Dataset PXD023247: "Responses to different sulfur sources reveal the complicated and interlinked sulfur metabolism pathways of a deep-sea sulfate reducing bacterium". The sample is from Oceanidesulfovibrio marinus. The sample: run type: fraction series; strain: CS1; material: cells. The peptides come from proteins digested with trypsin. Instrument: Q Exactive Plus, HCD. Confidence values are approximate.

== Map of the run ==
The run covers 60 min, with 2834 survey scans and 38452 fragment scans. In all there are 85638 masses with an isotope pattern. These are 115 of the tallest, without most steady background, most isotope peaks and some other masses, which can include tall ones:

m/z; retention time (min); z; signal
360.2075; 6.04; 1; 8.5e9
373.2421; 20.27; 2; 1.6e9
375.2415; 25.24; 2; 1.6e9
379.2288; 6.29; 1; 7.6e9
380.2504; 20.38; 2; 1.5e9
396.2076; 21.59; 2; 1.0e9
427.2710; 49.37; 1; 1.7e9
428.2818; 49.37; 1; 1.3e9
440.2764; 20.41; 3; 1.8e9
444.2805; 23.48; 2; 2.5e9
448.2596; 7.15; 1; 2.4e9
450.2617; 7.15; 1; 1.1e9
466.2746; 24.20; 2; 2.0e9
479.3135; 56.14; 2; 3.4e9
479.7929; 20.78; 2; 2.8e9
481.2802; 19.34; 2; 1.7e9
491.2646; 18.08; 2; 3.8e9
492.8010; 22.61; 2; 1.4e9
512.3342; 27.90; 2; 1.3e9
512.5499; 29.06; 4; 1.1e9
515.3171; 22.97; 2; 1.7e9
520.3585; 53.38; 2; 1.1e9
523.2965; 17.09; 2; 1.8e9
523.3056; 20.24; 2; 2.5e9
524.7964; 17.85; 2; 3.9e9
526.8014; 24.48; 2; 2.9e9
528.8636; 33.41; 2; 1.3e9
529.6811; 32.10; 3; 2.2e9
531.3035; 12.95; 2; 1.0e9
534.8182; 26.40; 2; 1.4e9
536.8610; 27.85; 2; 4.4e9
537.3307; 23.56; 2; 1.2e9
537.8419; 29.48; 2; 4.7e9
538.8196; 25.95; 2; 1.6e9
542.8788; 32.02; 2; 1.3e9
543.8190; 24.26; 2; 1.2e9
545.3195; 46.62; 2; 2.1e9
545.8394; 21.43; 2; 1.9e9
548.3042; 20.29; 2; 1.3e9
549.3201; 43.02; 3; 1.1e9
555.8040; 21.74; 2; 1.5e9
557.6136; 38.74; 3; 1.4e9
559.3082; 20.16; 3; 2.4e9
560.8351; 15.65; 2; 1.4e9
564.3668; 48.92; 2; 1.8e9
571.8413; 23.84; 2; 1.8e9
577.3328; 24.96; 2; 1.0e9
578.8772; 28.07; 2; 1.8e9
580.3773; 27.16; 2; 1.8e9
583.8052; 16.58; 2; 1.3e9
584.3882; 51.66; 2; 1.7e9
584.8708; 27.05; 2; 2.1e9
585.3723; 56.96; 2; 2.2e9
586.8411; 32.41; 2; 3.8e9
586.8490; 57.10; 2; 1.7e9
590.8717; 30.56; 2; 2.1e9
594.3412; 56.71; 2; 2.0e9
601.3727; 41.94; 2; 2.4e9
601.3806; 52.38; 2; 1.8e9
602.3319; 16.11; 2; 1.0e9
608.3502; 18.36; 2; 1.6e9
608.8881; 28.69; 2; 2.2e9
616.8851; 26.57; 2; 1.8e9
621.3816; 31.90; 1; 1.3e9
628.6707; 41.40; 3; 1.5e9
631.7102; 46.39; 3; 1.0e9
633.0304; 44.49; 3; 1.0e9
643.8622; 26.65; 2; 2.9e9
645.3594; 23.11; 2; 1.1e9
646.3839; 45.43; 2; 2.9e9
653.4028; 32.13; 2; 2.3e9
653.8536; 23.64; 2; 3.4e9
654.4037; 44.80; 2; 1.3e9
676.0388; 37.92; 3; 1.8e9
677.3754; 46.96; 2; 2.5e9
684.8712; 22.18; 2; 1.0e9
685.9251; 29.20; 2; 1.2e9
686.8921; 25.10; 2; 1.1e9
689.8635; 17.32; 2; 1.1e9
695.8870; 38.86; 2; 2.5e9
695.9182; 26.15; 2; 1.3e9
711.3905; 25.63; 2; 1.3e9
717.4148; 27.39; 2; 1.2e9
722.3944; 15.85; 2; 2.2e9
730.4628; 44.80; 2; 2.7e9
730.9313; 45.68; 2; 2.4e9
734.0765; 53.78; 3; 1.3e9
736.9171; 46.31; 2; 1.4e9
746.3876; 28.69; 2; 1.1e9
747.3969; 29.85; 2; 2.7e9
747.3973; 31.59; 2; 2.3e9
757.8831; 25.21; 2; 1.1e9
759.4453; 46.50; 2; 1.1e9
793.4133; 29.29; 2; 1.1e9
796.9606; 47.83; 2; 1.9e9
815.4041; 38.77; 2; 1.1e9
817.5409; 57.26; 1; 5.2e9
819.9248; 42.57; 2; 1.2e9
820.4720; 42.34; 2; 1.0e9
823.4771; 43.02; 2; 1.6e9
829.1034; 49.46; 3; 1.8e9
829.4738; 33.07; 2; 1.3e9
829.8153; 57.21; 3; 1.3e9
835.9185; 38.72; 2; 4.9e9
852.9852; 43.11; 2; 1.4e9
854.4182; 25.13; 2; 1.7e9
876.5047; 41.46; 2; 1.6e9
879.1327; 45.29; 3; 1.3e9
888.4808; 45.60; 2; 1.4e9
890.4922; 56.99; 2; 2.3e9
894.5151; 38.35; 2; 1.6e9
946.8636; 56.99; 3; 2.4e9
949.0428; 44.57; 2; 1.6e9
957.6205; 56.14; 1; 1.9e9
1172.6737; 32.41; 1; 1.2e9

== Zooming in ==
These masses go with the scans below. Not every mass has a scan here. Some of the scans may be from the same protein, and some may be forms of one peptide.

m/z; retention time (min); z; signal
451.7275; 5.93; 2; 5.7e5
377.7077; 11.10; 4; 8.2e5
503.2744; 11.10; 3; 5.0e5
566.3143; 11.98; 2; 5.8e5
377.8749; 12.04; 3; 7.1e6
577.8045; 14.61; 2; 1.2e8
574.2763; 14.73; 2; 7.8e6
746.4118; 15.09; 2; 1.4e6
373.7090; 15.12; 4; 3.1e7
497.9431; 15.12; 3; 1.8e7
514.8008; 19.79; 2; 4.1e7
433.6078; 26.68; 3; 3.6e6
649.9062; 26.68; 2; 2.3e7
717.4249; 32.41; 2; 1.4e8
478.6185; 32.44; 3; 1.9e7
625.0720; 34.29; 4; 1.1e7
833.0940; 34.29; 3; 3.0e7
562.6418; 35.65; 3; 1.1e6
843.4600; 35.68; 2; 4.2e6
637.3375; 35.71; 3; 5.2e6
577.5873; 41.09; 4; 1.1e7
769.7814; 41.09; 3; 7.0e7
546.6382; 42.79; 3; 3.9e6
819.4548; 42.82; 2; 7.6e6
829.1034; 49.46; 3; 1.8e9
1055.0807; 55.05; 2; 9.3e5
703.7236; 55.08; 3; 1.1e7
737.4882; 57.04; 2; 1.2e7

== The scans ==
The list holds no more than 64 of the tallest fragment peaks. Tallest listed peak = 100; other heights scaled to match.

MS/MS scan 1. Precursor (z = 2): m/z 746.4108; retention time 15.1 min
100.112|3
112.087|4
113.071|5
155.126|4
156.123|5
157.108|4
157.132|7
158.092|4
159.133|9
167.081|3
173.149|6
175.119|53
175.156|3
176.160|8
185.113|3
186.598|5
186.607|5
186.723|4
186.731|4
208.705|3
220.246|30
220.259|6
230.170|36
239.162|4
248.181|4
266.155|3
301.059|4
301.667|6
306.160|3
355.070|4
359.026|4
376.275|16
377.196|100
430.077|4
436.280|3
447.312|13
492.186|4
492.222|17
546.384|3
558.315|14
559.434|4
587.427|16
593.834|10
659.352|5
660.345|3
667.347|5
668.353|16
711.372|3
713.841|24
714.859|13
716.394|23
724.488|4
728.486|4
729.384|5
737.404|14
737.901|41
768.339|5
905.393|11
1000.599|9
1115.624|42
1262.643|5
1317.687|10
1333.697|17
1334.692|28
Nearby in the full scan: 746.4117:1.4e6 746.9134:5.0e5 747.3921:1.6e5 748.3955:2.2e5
Fragment annotation: 175.119: y1+, 306.160: y2+, 377.196: y3+, 492.222: y4+, 768.339: y6+, 905.393: y7+, 587.427: b1+, 724.488: b2+, 1000.599: b4+, 1115.624: b5+, 558.315: b5++, 593.834: b6++, 659.352: b7++, 157.108: y1-H2O+, 158.092: y1-NH3+, 559.434: a1+, 737.404: prec-H2O++, 737.901: prec-NH3++, 112.087: R-NH3 immonium, 230.170: tag ion
Sequence: [TMT6plex]-K[TMT6plex]HFEDAMR, almost certain
Protein: (Fe-S)-binding protein (DQK91_09065, A0A6P1ZGE9)

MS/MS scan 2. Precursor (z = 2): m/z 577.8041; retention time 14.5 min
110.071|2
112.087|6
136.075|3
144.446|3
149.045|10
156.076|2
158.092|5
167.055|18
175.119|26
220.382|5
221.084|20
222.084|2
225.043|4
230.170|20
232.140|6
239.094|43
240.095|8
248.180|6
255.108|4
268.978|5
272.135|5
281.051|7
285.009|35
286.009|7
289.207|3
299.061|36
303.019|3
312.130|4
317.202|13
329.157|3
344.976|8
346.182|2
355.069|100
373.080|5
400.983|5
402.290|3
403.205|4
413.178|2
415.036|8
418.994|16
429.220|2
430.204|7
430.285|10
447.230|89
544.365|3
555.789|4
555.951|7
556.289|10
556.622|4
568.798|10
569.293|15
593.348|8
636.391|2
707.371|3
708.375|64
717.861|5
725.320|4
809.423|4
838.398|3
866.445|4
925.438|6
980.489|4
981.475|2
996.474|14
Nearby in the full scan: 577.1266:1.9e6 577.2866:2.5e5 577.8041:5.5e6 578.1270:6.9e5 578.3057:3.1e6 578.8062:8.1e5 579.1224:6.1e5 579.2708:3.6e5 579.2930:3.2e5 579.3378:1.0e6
Fragment annotation: 175.119: y1+, 346.182: y3+, 447.230: y4+, 725.320: y6+, 838.398: y7+, 317.202: b1+, 430.285: b2+, 593.348: b3+, 708.375: b4+, 809.423: b5+, 866.445: b6+, 980.489: b7+, 158.092: y1-NH3+, 272.135: y2-NH3+, 329.157: y3-NH3+, 429.220: y4-H2O+, 430.204: y4-NH3+, 289.207: a1+, 402.290: a2+, 568.798: prec-H2O++, 569.293: prec-NH3++, 112.087: R-NH3 immonium, 136.075: Y immonium, 230.170: tag ion
Sequence: [TMT6plex]-SIYDTGNR, almost certain
Protein: (Fe-S)-binding protein (DQK91_09065, A0A6P1ZGE9)

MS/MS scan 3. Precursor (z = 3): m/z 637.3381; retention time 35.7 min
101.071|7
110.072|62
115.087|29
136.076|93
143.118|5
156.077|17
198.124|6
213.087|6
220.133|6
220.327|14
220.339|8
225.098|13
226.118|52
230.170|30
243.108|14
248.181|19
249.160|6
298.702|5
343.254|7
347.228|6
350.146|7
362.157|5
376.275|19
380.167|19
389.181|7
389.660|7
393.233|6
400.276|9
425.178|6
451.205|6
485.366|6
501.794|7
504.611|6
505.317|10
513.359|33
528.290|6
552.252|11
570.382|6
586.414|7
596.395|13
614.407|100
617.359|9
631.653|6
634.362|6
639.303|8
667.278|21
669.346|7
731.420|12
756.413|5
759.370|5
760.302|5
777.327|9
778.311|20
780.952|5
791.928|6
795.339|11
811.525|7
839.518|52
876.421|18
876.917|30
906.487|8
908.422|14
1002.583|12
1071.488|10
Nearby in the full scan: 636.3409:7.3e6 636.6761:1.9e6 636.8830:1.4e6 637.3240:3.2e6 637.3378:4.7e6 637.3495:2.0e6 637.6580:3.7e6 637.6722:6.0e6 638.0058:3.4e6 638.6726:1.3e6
Fragment annotation: 156.077: y1+, 243.108: y2+, 380.167: y3+, 451.205: y4+, 552.252: y5+, 667.278: y6+, 795.339: y7+, 908.422: y8+, 1071.488: y9+, 343.254: b1+, 400.276: b2+, 513.359: b3+, 614.407: b4+, 839.518: b6+, 1002.583: b7+, 225.098: y2-H2O+, 362.157: y3-H2O+, 777.327: y7-H2O+, 778.311: y7-NH3+, 389.660: y7-NH3++, 596.395: b4-H2O+, 485.366: a3+, 586.414: a4+, 811.525: a6+, 198.124: int. PQ-CO, 226.118: int. PQ, 389.181: int. PQY, 425.178: int. DTAH, 101.071: Q immonium, 110.072: H immonium, 136.076: Y immonium, 230.170: tag ion
Sequence: [TMT6plex]-LGITPQYLQDTAHSH, almost certain
Protein: (Fe-S)-binding protein (DQK91_09065, A0A6P1ZGE9)

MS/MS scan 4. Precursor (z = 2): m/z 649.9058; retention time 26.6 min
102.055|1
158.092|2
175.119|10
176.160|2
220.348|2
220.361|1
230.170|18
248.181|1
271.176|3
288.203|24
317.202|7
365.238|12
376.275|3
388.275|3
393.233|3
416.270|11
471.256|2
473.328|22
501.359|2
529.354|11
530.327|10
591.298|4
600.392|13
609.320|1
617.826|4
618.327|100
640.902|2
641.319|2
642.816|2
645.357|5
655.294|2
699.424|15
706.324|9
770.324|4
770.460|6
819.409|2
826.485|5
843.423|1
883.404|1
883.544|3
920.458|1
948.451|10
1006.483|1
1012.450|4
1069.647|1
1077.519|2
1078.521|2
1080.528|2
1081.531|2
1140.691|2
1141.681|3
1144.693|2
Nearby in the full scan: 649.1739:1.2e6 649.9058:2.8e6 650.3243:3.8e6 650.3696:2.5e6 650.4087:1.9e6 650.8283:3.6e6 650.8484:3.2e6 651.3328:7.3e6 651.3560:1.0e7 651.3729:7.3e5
Fragment annotation: 376.275: y1+, 473.328: y2+, 699.424: y4+, 770.460: y5+, 883.544: y6+, 317.202: b1+, 416.270: b2+, 529.354: b3+, 600.392: b4+, 826.485: b6+, 388.275: a2+, 501.359: a3+, 640.902: prec-H2O++, 102.055: E immonium, 230.170: tag ion
Sequence: [TMT6plex]-SVIAPEPK[TMT6plex], almost certain
Protein: (Fe-S)-binding protein (DQK91_09065, A0A6P1ZGE9)

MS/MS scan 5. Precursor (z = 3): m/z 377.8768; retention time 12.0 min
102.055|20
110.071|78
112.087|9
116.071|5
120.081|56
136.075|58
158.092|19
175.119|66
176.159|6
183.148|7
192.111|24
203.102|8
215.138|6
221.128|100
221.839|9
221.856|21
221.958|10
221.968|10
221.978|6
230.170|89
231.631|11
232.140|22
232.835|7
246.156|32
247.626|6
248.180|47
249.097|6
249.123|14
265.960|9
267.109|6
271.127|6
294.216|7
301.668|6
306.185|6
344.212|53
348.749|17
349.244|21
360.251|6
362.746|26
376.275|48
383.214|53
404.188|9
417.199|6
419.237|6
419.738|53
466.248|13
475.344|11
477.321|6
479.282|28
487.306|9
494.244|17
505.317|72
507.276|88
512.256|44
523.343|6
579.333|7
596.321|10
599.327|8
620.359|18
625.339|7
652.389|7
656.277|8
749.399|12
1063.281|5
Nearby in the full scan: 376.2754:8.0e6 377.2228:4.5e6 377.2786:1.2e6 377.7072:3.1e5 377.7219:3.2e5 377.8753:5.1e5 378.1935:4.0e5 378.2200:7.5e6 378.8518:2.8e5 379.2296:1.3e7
Fragment annotation: 175.119: y1+, 246.156: y2+, 383.214: y3+, 192.111: y3++, 512.256: y4+, 625.339: y5+, 344.212: b1+, 507.276: b2+, 620.359: b3+, 749.399: b4+, 158.092: y1-NH3+, 494.244: y4-H2O+, 247.626: y4-H2O++, 479.282: a2+, 249.097: int. EH-H2O, 267.109: int. EH, 102.055: E immonium, 110.071: H immonium, 112.087: R-NH3 immonium, 136.075: Y immonium, 230.170: tag ion
Sequence: [TMT6plex]-NYLEHAR, almost certain
Protein: histidine kinase (DQK91_15440, A0A6P1ZDD7)

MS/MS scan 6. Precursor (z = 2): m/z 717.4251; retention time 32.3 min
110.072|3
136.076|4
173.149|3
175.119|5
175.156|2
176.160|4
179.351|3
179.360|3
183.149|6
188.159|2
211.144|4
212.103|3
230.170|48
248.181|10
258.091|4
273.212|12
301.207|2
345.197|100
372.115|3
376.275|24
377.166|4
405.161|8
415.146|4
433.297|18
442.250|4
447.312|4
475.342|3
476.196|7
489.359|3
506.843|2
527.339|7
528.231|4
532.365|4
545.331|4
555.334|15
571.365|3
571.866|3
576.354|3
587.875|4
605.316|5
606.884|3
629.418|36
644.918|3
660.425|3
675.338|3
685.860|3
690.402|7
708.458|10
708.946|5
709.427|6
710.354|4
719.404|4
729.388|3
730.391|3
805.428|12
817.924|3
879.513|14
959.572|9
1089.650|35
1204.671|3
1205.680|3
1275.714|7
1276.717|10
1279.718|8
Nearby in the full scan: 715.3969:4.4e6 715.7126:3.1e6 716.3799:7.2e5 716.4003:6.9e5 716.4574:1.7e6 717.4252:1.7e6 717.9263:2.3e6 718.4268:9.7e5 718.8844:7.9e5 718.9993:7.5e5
Fragment annotation: 376.275: y1+, 433.297: y2+, 532.365: y3+, 629.418: y4+, 879.513: y6+, 1089.650: y8+, 545.331: y8++, 345.197: b1+, 442.250: b2+, 555.334: b3+, 805.428: b5+, 527.339: a3+, 183.149: int. PI-CO, 211.144: int. PI, 136.076: Y immonium, 230.170: tag ion
Sequence: [TMT6plex]-DPIYSPVGK[TMT6plex], almost certain
Protein: (Fe-S)-binding protein (DQK91_09065, A0A6P1ZGE9)

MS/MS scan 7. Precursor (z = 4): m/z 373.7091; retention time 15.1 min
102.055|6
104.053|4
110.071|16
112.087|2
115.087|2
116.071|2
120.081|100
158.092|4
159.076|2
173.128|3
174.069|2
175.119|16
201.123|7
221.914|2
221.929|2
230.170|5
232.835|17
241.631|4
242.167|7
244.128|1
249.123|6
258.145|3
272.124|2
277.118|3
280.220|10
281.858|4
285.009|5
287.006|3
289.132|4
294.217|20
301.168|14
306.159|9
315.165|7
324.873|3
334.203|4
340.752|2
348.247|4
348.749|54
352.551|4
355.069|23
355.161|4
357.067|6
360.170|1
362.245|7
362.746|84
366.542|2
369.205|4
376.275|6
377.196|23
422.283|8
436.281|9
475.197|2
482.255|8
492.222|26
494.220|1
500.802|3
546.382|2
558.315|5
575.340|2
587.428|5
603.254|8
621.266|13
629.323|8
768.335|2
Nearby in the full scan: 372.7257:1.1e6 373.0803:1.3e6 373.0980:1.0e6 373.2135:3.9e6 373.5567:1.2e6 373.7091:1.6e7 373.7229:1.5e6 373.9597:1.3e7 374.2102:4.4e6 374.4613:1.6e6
The same neutral mass as scan 1, in a different charge state and at about the same time. Recurring here: that scan's b1+, b5++, y1+, y2+, y3+, y4+ and y6+.
Fragment annotation: 175.119: y1+, 306.159: y2+, 377.196: y3+, 492.222: y4+, 621.266: y5+, 768.335: y6+, 587.428: b1+, 294.217: b1++, 362.746: b2++, 242.167: b2+++, 436.281: b3++, 500.802: b4++, 334.203: b4+++, 558.315: b5++, 158.092: y1-NH3+, 289.132: y2-NH3+, 360.170: y3-NH3+, 475.197: y4-NH3+, 603.254: y5-H2O+, 369.205: prec-H2O++++, 249.123: int. FE-CO, 277.118: int. FE, 102.055: E immonium, 104.053: M immonium, 110.071: H immonium, 112.087: R-NH3 immonium, 120.081: F immonium, 230.170: tag ion
Sequence: [TMT6plex]-K[TMT6plex]HFEDAMR, almost certain
Protein: (Fe-S)-binding protein (DQK91_09065, A0A6P1ZGE9)

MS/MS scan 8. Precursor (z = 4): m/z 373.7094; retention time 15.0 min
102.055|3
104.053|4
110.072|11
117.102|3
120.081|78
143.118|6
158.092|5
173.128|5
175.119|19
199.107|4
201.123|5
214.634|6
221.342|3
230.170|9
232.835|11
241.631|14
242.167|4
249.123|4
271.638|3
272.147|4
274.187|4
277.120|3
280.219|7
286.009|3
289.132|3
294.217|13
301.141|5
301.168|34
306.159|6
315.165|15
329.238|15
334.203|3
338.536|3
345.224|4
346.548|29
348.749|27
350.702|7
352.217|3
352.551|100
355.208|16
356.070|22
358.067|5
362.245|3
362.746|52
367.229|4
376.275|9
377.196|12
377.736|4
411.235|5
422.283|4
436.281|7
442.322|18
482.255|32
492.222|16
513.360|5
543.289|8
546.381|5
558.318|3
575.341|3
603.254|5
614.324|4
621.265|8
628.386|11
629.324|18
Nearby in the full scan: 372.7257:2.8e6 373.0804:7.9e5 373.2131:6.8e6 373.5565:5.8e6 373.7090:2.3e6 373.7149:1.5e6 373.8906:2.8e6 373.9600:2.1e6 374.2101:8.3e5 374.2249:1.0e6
Same precursor as scan 7 and at about the same time. Recurring here: scan 7's b3++, b4+++, b5++, y1+, y2+, y3+, y4+ and y5+.
Fragment annotation: 175.119: y1+, 306.159: y2+, 377.196: y3+, 492.222: y4+, 621.265: y5+, 294.217: b1++, 362.746: b2++, 242.167: b2+++, 436.281: b3++, 334.203: b4+++, 558.318: b5++, 158.092: y1-NH3+, 289.132: y2-NH3+, 603.254: y5-H2O+, 102.055: E immonium, 104.053: M immonium, 110.072: H immonium, 120.081: F immonium, 230.170: tag ion
Sequence: [TMT6plex]-K[TMT6plex]HFEDAMR, almost certain
Protein: (Fe-S)-binding protein (DQK91_09065, A0A6P1ZGE9)

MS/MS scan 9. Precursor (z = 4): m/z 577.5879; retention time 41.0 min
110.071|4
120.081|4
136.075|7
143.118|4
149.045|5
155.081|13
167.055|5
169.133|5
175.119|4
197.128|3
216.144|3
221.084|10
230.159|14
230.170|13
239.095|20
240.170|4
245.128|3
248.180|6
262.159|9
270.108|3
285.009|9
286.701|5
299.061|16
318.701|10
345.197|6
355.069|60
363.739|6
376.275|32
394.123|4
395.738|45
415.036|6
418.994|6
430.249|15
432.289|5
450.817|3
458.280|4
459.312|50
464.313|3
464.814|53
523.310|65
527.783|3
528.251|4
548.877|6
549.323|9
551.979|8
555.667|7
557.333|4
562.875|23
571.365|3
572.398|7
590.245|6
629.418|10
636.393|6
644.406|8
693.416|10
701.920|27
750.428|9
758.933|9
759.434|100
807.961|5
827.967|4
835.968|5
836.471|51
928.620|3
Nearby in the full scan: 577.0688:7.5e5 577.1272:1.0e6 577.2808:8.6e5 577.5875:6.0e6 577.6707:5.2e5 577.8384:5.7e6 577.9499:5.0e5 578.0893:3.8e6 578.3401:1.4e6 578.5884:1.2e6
Fragment annotation: 376.275: y1+, 523.310: y2+, 262.159: y2++, 636.393: y3+, 318.701: y3++, 693.416: y4+, 395.738: y5++, 345.197: b1+, 458.280: b2+, 571.365: b3+, 928.620: b4+, 464.814: b4++, 562.875: b6++, 644.406: b7++, 701.920: b8++, 759.434: b9++, 807.961: b10++, 836.471: b11++, 459.312: y2-CH4SO+, 230.159: y2-CH4SO++, 572.398: y3-CH4SO+, 286.701: y3-CH4SO++, 629.418: y4-CH4SO+, 363.739: y5-CH4SO++, 750.428: b9-H2O++, 155.081: int. PG, 169.133: int. PV-CO, 197.128: int. PV, 270.108: int. DPG, 394.123: int. YDD, 590.245: int. PVYDD, 136.075: Y immonium, 230.170: tag ion
Sequence: [TMT6plex]-DLLK[TMT6plex]PVYDDPGIM[Oxidation]K[TMT6plex], almost certain
Protein: (Fe-S)-binding protein (DQK91_09065, A0A6P1ZGE9)

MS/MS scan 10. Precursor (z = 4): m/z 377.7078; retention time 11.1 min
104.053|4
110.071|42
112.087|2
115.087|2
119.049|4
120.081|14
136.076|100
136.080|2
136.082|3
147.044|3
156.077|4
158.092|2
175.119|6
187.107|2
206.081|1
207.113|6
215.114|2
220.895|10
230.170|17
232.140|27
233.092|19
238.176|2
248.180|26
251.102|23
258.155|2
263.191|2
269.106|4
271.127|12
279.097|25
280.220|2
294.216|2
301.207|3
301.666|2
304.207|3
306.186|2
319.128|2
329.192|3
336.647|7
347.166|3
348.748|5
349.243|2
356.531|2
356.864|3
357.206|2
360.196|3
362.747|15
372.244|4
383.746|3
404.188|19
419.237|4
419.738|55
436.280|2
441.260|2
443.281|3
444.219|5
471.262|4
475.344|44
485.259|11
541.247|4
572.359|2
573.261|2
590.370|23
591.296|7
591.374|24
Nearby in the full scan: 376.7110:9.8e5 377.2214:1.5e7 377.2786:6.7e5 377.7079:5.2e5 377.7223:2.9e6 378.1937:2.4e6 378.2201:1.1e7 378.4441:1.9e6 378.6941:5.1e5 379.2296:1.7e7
Against scan 8, this peptide measures about 15.99 Da heavier. The peaks in common include scan 8's b1++, b2++, b3++ and y1+.
Fragment annotation: 175.119: y1+, 294.216: b1++, 362.747: b2++, 436.280: b3++, 158.092: y1-NH3+, 258.155: y2-CH4SO+, 329.192: y3-CH4SO+, 444.219: y4-CH4SO+, 573.261: y5-CH4SO+, 104.053: M immonium, 110.071: H immonium, 112.087: R-NH3 immonium, 120.081: F immonium, 230.170: tag ion
Sequence: [TMT6plex]-K[TMT6plex]HFEDAM[Oxidation]R, highly likely
Protein: (Fe-S)-binding protein (DQK91_09065, A0A6P1ZGE9)

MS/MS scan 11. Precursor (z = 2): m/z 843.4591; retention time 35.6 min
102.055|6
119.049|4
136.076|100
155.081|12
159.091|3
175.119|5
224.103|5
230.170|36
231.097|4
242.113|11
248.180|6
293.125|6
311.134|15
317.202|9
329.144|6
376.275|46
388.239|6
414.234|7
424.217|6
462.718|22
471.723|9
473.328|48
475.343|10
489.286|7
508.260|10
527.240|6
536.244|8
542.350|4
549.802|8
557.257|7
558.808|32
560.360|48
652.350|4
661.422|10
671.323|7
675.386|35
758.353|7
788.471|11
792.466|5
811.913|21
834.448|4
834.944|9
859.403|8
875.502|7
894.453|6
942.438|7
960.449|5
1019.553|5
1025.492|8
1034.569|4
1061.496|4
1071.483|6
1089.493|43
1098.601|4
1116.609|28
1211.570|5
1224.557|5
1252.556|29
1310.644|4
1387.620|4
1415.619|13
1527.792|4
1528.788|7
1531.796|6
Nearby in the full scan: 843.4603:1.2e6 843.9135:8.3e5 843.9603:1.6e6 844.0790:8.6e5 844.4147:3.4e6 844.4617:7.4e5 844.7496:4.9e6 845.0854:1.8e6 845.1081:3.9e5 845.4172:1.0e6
Fragment annotation: 376.275: y1+, 475.343: y2+, 661.422: y3+, 792.466: y4+, 1034.569: y6+, 317.202: b1+, 388.239: b2+, 489.286: b3+, 652.350: b4+, 894.453: b6+, 1025.492: b7+, 1211.570: b8+, 1310.644: b9+, 834.448: prec-H2O++, 834.944: prec-NH3++, 136.076: Y immonium, 159.091: W immonium, 230.170: tag ion
Sequence: [TMT6plex]-SATYNQMWVK[TMT6plex], almost certain
Protein: (Fe-S)-binding protein (DQK91_09065, A0A6P1ZGE9)

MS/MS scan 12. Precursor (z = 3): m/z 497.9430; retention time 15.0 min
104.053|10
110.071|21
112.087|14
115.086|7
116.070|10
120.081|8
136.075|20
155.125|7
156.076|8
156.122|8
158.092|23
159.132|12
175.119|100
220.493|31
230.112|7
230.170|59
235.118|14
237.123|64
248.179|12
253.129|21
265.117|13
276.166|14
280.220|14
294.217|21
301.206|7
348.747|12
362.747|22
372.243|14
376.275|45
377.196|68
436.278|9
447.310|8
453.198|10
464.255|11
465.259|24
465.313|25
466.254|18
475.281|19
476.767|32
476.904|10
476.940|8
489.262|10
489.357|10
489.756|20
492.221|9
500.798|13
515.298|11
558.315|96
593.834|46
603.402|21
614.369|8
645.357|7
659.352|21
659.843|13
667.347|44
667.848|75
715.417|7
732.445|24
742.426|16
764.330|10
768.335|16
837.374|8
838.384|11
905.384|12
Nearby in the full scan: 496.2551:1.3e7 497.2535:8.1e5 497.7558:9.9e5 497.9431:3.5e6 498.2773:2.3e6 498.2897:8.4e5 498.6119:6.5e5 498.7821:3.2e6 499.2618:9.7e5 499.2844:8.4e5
The same neutral mass as scan 7, at another charge and at about the same time. Shared peaks include that scan's b2++, b3++, b4++, b5++, y1+, y3+, y4+ and y6+.
Fragment annotation: 175.119: y1+, 377.196: y3+, 492.221: y4+, 768.335: y6+, 905.384: y7+, 453.198: y7++, 294.217: b1++, 362.747: b2++, 436.278: b3++, 500.798: b4++, 558.315: b5++, 593.834: b6++, 659.352: b7++, 158.092: y1-NH3+, 104.053: M immonium, 110.071: H immonium, 112.087: R-NH3 immonium, 120.081: F immonium, 230.170: tag ion
Sequence: [TMT6plex]-K[TMT6plex]HFEDAMR, almost certain
Protein: (Fe-S)-binding protein (DQK91_09065, A0A6P1ZGE9)

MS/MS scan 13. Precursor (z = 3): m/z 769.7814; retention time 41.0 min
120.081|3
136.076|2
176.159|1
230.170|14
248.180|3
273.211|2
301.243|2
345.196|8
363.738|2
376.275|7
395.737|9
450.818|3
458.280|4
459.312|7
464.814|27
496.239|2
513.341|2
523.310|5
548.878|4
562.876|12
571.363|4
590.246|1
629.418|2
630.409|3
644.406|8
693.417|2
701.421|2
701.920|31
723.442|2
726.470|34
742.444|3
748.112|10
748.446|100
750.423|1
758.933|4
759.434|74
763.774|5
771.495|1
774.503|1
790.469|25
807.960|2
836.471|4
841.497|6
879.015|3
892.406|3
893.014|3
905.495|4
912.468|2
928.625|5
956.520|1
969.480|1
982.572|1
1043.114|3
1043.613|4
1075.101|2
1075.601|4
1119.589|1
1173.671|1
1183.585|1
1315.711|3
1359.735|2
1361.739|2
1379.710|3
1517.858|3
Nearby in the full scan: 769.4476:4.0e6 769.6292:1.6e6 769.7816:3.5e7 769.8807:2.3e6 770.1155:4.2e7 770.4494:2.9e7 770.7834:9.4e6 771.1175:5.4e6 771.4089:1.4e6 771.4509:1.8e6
Same neutral mass as scan 9, in a different charge state and at about the same time. Shared peaks include that scan's b8++, b9++, b10++, b11++, y1+, y2+, y4+ and y5++.
Fragment annotation: 376.275: y1+, 523.310: y2+, 693.417: y4+, 790.469: y5+, 395.737: y5++, 905.495: y6+, 1183.585: y8+, 1379.710: y10+, 345.196: b1+, 458.280: b2+, 571.363: b3+, 928.625: b4+, 464.814: b4++, 513.341: b5++, 562.876: b6++, 644.406: b7++, 701.920: b8++, 1517.858: b9+, 759.434: b9++, 807.960: b10++, 836.471: b11++, 893.014: b12++, 459.312: y2-CH4SO+, 629.418: y4-CH4SO+, 726.470: y5-CH4SO+, 363.738: y5-CH4SO++, 841.497: y6-CH4SO+, 956.520: y7-CH4SO+, 1119.589: y8-CH4SO+, 1315.711: y10-CH4SO+, 750.423: b9-H2O++, 748.446: prec-CH4SO+++, 763.774: prec-H2O+++, 590.246: int. PVYDD, 136.076: Y immonium, 230.170: tag ion
Sequence: [TMT6plex]-DLLK[TMT6plex]PVYDDPGIM[Oxidation]K[TMT6plex], almost certain
Protein: (Fe-S)-binding protein (DQK91_09065, A0A6P1ZGE9)

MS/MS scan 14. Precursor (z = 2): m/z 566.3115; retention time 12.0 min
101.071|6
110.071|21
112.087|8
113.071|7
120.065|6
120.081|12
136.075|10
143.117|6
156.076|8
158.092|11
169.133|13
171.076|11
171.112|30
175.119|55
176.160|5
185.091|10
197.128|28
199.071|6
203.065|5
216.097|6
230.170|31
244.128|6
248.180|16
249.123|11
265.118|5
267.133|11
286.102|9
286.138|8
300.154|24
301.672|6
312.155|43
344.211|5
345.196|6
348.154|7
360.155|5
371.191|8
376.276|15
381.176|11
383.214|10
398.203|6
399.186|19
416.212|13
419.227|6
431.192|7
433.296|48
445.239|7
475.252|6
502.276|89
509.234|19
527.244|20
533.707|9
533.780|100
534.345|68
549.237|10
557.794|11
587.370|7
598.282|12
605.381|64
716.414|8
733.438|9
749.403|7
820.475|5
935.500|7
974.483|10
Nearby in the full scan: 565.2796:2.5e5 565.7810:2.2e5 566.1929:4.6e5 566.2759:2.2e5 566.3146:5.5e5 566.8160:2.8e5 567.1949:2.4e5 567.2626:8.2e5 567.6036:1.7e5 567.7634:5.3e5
Same neutral mass as scan 5, at another charge and at about the same time. Recurring here: that scan's b1+, b4+, y1+ and y3+.
Fragment annotation: 175.119: y1+, 383.214: y3+, 344.211: b1+, 749.403: b4+, 158.092: y1-NH3+, 557.794: prec-NH3++, 110.071: H immonium, 112.087: R-NH3 immonium, 136.075: Y immonium, 230.170: tag ion
Sequence: [TMT6plex]-NYLEHAR, highly likely
Protein: histidine kinase (DQK91_15440, A0A6P1ZDD7)

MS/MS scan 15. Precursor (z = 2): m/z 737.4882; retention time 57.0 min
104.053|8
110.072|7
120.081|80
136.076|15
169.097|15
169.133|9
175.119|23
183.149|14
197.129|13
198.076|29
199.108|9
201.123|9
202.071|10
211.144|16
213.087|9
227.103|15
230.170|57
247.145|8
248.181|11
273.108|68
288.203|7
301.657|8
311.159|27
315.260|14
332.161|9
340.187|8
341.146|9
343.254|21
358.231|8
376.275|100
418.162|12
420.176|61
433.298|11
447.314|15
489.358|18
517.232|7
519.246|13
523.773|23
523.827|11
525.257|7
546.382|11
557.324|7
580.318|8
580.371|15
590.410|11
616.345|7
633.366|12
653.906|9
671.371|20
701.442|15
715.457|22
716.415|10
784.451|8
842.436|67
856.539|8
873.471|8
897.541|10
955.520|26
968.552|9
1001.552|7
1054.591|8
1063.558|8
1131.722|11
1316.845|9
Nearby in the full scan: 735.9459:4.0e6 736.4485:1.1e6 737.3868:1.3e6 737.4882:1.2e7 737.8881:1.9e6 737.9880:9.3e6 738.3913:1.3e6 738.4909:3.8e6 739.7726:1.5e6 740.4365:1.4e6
Fragment annotation: 376.275: y1+, 489.358: y2+, 590.410: y3+, 1131.722: y8+, 343.254: b1+, 315.260: a1+, 230.170: tag ion
Sequence: [TMT6plex]-IISIIDTLK[TMT6plex], highly likely
Protein: histidine kinase (DQK91_15440, A0A6P1ZDD7)

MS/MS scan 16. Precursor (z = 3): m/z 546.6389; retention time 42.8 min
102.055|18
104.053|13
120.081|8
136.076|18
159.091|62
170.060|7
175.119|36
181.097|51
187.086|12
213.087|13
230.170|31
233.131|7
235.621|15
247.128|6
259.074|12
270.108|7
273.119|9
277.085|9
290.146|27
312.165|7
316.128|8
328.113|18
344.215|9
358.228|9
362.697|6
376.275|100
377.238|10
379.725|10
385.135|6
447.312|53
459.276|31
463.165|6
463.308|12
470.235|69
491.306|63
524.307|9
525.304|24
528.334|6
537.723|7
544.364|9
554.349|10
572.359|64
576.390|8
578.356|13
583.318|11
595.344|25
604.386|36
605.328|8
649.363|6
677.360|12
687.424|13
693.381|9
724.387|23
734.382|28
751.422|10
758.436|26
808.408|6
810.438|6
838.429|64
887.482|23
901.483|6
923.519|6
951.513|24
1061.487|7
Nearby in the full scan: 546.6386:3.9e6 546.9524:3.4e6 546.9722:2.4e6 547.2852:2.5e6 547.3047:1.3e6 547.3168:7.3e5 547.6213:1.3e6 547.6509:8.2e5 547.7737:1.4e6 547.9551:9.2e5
Fragment annotation: 376.275: y1+, 491.306: y2+, 604.386: y3+, 751.422: y4+, 358.228: b1+, 459.276: b2+, 572.359: b3+, 758.436: b4+, 887.482: b5+, 687.424: y4-CH4SO+, 554.349: b3-H2O+, 544.364: a3+, 525.304: prec-CH4SO+++, 463.165: int. WEM[Oxidation], 102.055: E immonium, 104.053: M immonium, 159.091: W immonium, 230.170: tag ion
Sequence: [TMT6plex]-QTIWEM[Oxidation]LDK[TMT6plex], almost certain
Protein: (Fe-S)-binding protein (DQK91_09065, A0A6P1ZGE9)

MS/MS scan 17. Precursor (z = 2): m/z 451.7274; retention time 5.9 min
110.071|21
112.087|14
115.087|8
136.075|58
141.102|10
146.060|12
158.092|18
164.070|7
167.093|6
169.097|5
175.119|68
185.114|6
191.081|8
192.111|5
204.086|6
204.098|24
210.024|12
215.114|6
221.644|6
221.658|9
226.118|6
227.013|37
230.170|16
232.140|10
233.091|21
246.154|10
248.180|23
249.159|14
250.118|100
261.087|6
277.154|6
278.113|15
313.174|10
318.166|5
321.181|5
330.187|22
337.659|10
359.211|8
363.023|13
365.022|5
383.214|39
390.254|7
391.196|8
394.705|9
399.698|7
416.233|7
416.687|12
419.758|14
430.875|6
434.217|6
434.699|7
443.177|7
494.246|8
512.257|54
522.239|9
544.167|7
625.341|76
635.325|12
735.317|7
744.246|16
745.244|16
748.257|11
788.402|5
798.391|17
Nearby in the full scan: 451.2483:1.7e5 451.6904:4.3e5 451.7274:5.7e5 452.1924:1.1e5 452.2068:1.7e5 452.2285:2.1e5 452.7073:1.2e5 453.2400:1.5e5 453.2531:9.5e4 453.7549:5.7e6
Relative to scan 5, this peptide measures about 229.17 Da lighter. Recurring here: that scan's y1+, y2+, y3+, y4+ and y5+. Moved by the same mass: scan 5's b2+ to 278.113, b3+ to 391.196.
Fragment annotation: 175.119: y1+, 246.154: y2+, 383.214: y3+, 512.257: y4+, 625.341: y5+, 313.174: y5++, 788.402: y6+, 394.705: y6++, 278.113: b2+, 391.196: b3+, 158.092: y1-NH3+, 494.246: y4-H2O+, 261.087: b2-NH3+, 250.118: a2+, 249.159: int. YL-CO, 277.154: int. YL, 110.071: H immonium, 112.087: R-NH3 immonium, 136.075: Y immonium
Sequence: NYLEHAR, almost certain
Protein: histidine kinase (DQK91_15440, A0A6P1ZDD7)

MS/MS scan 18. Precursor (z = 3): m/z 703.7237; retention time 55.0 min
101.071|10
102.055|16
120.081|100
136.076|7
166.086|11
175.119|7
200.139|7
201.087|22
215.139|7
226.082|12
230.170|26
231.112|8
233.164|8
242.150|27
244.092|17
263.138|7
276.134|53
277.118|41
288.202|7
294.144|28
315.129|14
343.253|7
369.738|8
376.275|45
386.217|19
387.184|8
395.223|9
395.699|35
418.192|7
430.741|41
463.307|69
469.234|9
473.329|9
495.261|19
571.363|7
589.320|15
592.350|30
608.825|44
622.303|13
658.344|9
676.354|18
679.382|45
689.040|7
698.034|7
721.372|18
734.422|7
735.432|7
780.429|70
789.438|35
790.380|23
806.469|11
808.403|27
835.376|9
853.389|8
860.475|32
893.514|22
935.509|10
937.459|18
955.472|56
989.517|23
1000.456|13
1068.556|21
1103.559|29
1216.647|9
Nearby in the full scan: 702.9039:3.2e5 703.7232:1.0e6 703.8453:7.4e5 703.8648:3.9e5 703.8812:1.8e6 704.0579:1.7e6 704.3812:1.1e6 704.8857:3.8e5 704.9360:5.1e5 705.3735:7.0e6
Fragment annotation: 376.275: y1+, 463.307: y2+, 592.350: y3+, 679.382: y4+, 780.429: y5+, 893.514: y6+, 589.320: b3+, 676.354: b4+, 789.438: b5+, 860.475: b6+, 989.517: b7+, 1103.559: b8+, 1216.647: b9+, 658.344: b4-H2O+, 315.129: int. AEN, 102.055: E immonium, 230.170: tag ion
Sequence: [TMT6plex]-EMVSLAENLLTSESK[TMT6plex], almost certain
Protein: histidine kinase (DQK91_15440, A0A6P1ZDD7)

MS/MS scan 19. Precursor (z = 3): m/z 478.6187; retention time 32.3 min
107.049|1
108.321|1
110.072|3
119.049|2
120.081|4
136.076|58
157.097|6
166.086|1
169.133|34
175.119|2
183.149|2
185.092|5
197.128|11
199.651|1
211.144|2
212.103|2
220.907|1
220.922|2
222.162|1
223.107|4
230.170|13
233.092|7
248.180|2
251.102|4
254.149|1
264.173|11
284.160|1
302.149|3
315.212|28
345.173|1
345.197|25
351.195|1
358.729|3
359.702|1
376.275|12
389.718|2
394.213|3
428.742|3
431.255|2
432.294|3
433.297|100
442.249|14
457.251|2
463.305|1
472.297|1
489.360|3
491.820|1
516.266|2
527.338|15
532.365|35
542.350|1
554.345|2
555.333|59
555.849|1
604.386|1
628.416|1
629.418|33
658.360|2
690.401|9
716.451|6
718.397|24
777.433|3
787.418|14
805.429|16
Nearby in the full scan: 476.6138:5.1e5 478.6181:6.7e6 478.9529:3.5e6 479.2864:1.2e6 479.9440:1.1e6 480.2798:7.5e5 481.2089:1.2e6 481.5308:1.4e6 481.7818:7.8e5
The same neutral mass as scan 6, at another charge and at about the same time. The peaks in common include that scan's b1+, b2+, b3+, b5+, y1+, y2+, y3+ and y4+.
Fragment annotation: 376.275: y1+, 433.297: y2+, 532.365: y3+, 629.418: y4+, 315.212: y4++, 716.451: y5+, 358.729: y5++, 345.197: b1+, 442.249: b2+, 555.333: b3+, 718.397: b4+, 805.429: b5+, 431.255: y6-H2O++, 787.418: b5-H2O+, 527.338: a3+, 690.401: a4+, 777.433: a5+, 157.097: int. VG, 169.133: int. PV-CO, 183.149: int. PI-CO, 185.092: int. SP, 197.128: int. PV, 211.144: int. PI, 223.107: int. YS-CO, 233.092: int. YS-H2O, 251.102: int. YS, 254.149: int. PVG, 284.160: int. SPV, 136.076: Y immonium, 230.170: tag ion
Sequence: [TMT6plex]-DPIYSPVGK[TMT6plex], almost certain
Protein: (Fe-S)-binding protein (DQK91_09065, A0A6P1ZGE9)

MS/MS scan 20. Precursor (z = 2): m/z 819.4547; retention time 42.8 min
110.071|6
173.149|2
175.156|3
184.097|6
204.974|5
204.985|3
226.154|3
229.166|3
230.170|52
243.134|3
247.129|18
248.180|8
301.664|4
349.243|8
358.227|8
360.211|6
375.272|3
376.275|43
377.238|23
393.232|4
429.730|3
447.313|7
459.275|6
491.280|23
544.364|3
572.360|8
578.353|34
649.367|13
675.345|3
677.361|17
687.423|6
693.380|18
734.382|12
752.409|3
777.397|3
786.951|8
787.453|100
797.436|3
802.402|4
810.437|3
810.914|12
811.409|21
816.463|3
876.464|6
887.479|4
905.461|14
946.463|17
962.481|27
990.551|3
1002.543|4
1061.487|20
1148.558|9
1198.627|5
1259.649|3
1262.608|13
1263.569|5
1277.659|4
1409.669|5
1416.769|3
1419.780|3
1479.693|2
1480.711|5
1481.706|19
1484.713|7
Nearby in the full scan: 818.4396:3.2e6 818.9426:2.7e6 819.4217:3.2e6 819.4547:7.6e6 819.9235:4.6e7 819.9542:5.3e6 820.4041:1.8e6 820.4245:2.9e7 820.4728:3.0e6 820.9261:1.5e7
The same neutral mass as scan 16, in a different charge state and at about the same time. Recurring here: that scan's b1+, b2+, b3+, b5+ and y1+.
Fragment annotation: 376.275: y1+, 358.227: b1+, 459.275: b2+, 572.360: b3+, 887.479: b5+, 687.423: y4-CH4SO+, 816.463: y5-CH4SO+, 1002.543: y6-CH4SO+, 1198.627: b8-CH4SO+, 544.364: a3+, 787.453: prec-CH4SO++, 810.437: prec-H2O++, 230.170: tag ion
Sequence: [TMT6plex]-QTIWEM[Oxidation]LDK[TMT6plex], highly likely
Protein: (Fe-S)-binding protein (DQK91_09065, A0A6P1ZGE9)
Looks chimeric with: [TMT6plex]-FNWGPDDMAK[TMT6plex] (2+), giving 447.313: y2+, 491.280: b2+, 578.353: y3+, 677.361: b3+, 693.380: y4+, 734.382: b4+, 905.461: y6+, 946.463: b6+, 962.481: y7+, 1061.487: b7+, 1148.558: y8+, 1263.569: b9+

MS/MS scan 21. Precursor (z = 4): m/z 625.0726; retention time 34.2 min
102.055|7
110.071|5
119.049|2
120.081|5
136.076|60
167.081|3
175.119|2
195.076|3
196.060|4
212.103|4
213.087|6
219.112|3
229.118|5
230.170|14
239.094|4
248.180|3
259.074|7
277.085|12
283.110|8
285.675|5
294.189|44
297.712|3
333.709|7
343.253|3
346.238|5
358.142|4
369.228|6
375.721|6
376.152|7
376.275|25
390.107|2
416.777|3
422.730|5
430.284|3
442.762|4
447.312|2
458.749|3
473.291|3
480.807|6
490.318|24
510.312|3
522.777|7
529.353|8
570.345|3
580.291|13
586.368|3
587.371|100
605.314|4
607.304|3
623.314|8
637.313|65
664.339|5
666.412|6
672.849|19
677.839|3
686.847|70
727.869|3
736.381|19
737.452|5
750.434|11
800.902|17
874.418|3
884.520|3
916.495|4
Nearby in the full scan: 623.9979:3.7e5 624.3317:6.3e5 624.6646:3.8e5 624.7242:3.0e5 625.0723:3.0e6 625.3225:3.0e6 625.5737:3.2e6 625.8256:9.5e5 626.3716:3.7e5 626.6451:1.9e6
Fragment annotation: 376.275: y1+, 490.318: y2+, 587.371: y3+, 294.189: y3++, 750.434: y4+, 375.721: y4++, 430.284: b2+, 529.353: b3+, 666.412: b4+, 333.709: b4++, 737.452: b5+, 369.228: b5++, 884.520: b6+, 442.762: b6++, 522.777: b7++, 580.291: b8++, 637.313: b9++, 686.847: b10++, 736.381: b11++, 800.902: b12++, 874.418: b13++, 473.291: y2-NH3+, 570.345: y3-NH3+, 285.675: y3-NH3++, 677.839: b10-H2O++, 727.869: b11-NH3++, 212.103: int. PN, 219.112: int. AF, 229.118: int. VE, 259.074: int. EM[Oxidation]-H2O, 277.085: int. EM[Oxidation], 358.142: int. VEM[Oxidation]-H2O, 376.152: int. VEM[Oxidation], 390.107: int. C[Carbamidomethyl]DN, 102.055: E immonium, 110.071: H immonium, 120.081: F immonium, 136.076: Y immonium, 230.170: tag ion
Sequence: [TMT6plex]-TVVHAFC[Carbamidomethyl]DNVVEM[Oxidation]YPNK[TMT6plex], almost certain
Protein: (Fe-S)-binding protein (DQK91_09065, A0A6P1ZGE9)

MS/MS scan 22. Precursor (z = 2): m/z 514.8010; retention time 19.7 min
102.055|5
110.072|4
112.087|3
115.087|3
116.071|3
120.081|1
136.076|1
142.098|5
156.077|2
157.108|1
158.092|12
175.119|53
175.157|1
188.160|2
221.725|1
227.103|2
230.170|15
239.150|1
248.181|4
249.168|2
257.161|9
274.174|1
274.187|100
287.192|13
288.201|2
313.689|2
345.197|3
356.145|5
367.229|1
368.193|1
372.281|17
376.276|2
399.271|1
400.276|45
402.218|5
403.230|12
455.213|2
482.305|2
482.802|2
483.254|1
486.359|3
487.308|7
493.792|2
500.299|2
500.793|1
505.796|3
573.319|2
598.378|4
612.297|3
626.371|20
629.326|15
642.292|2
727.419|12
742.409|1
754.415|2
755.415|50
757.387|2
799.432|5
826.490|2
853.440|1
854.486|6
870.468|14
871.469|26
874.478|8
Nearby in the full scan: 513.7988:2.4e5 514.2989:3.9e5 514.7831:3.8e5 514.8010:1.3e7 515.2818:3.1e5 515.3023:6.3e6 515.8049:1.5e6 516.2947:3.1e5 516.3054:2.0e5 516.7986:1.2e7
Fragment annotation: 175.119: y1+, 274.187: y2+, 403.230: y3+, 629.326: y5+, 742.409: y6+, 287.192: b1+, 400.276: b2+, 626.371: b4+, 755.415: b5+, 854.486: b6+, 157.108: y1-H2O+, 158.092: y1-NH3+, 257.161: y2-NH3+, 612.297: y5-NH3+, 372.281: a2+, 598.378: a4+, 727.419: a5+, 826.490: a6+, 505.796: prec-H2O++, 227.103: int. PE, 356.145: int. PEE, 455.213: int. PEEV, 102.055: E immonium, 112.087: R-NH3 immonium, 230.170: tag ion
Sequence: [TMT6plex]-GIPEEVR, almost certain
Protein: histidine kinase (DQK91_15440, A0A6P1ZDD7)

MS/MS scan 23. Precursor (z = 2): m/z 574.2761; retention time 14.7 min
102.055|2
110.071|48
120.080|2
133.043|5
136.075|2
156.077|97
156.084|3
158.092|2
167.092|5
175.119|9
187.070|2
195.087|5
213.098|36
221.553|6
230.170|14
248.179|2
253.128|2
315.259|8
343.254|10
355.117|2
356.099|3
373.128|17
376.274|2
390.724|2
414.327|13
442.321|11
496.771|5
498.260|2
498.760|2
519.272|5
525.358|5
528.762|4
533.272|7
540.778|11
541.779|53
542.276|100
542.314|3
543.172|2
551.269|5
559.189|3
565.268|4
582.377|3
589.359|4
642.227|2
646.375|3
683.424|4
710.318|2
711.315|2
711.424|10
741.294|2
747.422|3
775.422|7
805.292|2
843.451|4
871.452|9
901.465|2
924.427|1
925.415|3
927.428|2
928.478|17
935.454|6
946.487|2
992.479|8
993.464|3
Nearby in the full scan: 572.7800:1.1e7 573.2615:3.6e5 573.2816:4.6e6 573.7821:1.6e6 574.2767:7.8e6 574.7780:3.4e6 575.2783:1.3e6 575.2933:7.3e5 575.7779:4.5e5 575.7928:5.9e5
Fragment annotation: 156.077: y1+, 213.098: y2+, 373.128: y3+, 559.189: y5+, 805.292: y7+, 343.254: b1+, 442.321: b2+, 589.359: b3+, 646.375: b4+, 775.422: b5+, 935.454: b6+, 992.479: b7+, 195.087: y2-H2O+, 355.117: y3-H2O+, 642.227: y6-CH4SO+, 741.294: y7-CH4SO+, 525.358: b3-CH4SO+, 582.377: b4-CH4SO+, 711.424: b5-CH4SO+, 871.452: b6-CH4SO+, 928.478: b7-CH4SO+, 315.259: a1+, 414.327: a2+, 747.422: a5+, 542.276: prec-CH4SO++, 565.268: prec-H2O++, 187.070: int. GE, 102.055: E immonium, 110.071: H immonium, 133.043: C(cam) immonium, 230.170: tag ion
Sequence: [TMT6plex]-IVM[Oxidation]GEC[Carbamidomethyl]GH, almost certain
Protein: (Fe-S)-binding protein (DQK91_09065, A0A6P1ZGE9)

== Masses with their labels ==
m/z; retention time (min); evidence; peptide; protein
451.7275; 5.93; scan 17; NYLEHAR; histidine kinase (A0A6P1ZDD7)
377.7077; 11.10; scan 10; [TMT6plex]-K[TMT6plex]HFEDAM[Oxidation]R; (Fe-S)-binding protein (A0A6P1ZGE9)
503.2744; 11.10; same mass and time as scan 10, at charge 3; [TMT6plex]-K[TMT6plex]HFEDAM[Oxidation]R; (Fe-S)-binding protein (A0A6P1ZGE9)
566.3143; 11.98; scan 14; [TMT6plex]-NYLEHAR; histidine kinase (A0A6P1ZDD7)
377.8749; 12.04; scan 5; [TMT6plex]-NYLEHAR; histidine kinase (A0A6P1ZDD7)
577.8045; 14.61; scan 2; [TMT6plex]-SIYDTGNR; (Fe-S)-binding protein (A0A6P1ZGE9)
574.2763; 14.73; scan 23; [TMT6plex]-IVM[Oxidation]GEC[Carbamidomethyl]GH; (Fe-S)-binding protein (A0A6P1ZGE9)
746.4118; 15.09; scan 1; [TMT6plex]-K[TMT6plex]HFEDAMR; (Fe-S)-binding protein (A0A6P1ZGE9)
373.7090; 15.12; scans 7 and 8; [TMT6plex]-K[TMT6plex]HFEDAMR; (Fe-S)-binding protein (A0A6P1ZGE9)
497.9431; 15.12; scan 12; [TMT6plex]-K[TMT6plex]HFEDAMR; (Fe-S)-binding protein (A0A6P1ZGE9)
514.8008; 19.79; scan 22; [TMT6plex]-GIPEEVR; histidine kinase (A0A6P1ZDD7)
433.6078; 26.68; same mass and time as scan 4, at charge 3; [TMT6plex]-SVIAPEPK[TMT6plex]; (Fe-S)-binding protein (A0A6P1ZGE9)
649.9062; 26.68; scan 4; [TMT6plex]-SVIAPEPK[TMT6plex]; (Fe-S)-binding protein (A0A6P1ZGE9)
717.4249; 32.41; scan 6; [TMT6plex]-DPIYSPVGK[TMT6plex]; (Fe-S)-binding protein (A0A6P1ZGE9)
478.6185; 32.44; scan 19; [TMT6plex]-DPIYSPVGK[TMT6plex]; (Fe-S)-binding protein (A0A6P1ZGE9)
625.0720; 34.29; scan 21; [TMT6plex]-TVVHAFC[Carbamidomethyl]DNVVEM[Oxidation]YPNK[TMT6plex]; (Fe-S)-binding protein (A0A6P1ZGE9)
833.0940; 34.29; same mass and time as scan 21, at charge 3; [TMT6plex]-TVVHAFC[Carbamidomethyl]DNVVEM[Oxidation]YPNK[TMT6plex]; (Fe-S)-binding protein (A0A6P1ZGE9)
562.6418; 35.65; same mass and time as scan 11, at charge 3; [TMT6plex]-SATYNQMWVK[TMT6plex]; (Fe-S)-binding protein (A0A6P1ZGE9)
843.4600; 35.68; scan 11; [TMT6plex]-SATYNQMWVK[TMT6plex]; (Fe-S)-binding protein (A0A6P1ZGE9)
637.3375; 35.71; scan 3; [TMT6plex]-LGITPQYLQDTAHSH; (Fe-S)-binding protein (A0A6P1ZGE9)
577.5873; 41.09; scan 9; [TMT6plex]-DLLK[TMT6plex]PVYDDPGIM[Oxidation]K[TMT6plex]; (Fe-S)-binding protein (A0A6P1ZGE9)
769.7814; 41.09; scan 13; [TMT6plex]-DLLK[TMT6plex]PVYDDPGIM[Oxidation]K[TMT6plex]; (Fe-S)-binding protein (A0A6P1ZGE9)
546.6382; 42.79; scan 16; [TMT6plex]-QTIWEM[Oxidation]LDK[TMT6plex]; (Fe-S)-binding protein (A0A6P1ZGE9)
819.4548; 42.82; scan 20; [TMT6plex]-QTIWEM[Oxidation]LDK[TMT6plex]; (Fe-S)-binding protein (A0A6P1ZGE9)
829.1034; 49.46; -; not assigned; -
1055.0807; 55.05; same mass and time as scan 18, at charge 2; [TMT6plex]-EMVSLAENLLTSESK[TMT6plex]; histidine kinase (A0A6P1ZDD7)
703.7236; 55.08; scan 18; [TMT6plex]-EMVSLAENLLTSESK[TMT6plex]; histidine kinase (A0A6P1ZDD7)
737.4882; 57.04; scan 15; [TMT6plex]-IISIIDTLK[TMT6plex]; histidine kinase (A0A6P1ZDD7)

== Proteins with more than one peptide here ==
- Scans 1, 2, 3, 4, 6, 7, 8, 9, 10, 11, 12, 13, 16, 19, 20, 21 and 23: 10 peptides of (Fe-S)-binding protein (DQK91_09065, A0A6P1ZGE9). These scans cover residues 14-27, 79-87, 90-98, 148-172, 208-215, 264-271, 277-284, 288-295 and 352-368 of its 451 residues.
- Scans 5, 14, 15, 17, 18 and 22: 4 peptides of histidine kinase (DQK91_15440, A0A6P1ZDD7). These scans cover residues 81-87, 147-161, 163-171 and 412-418 of its 481 residues.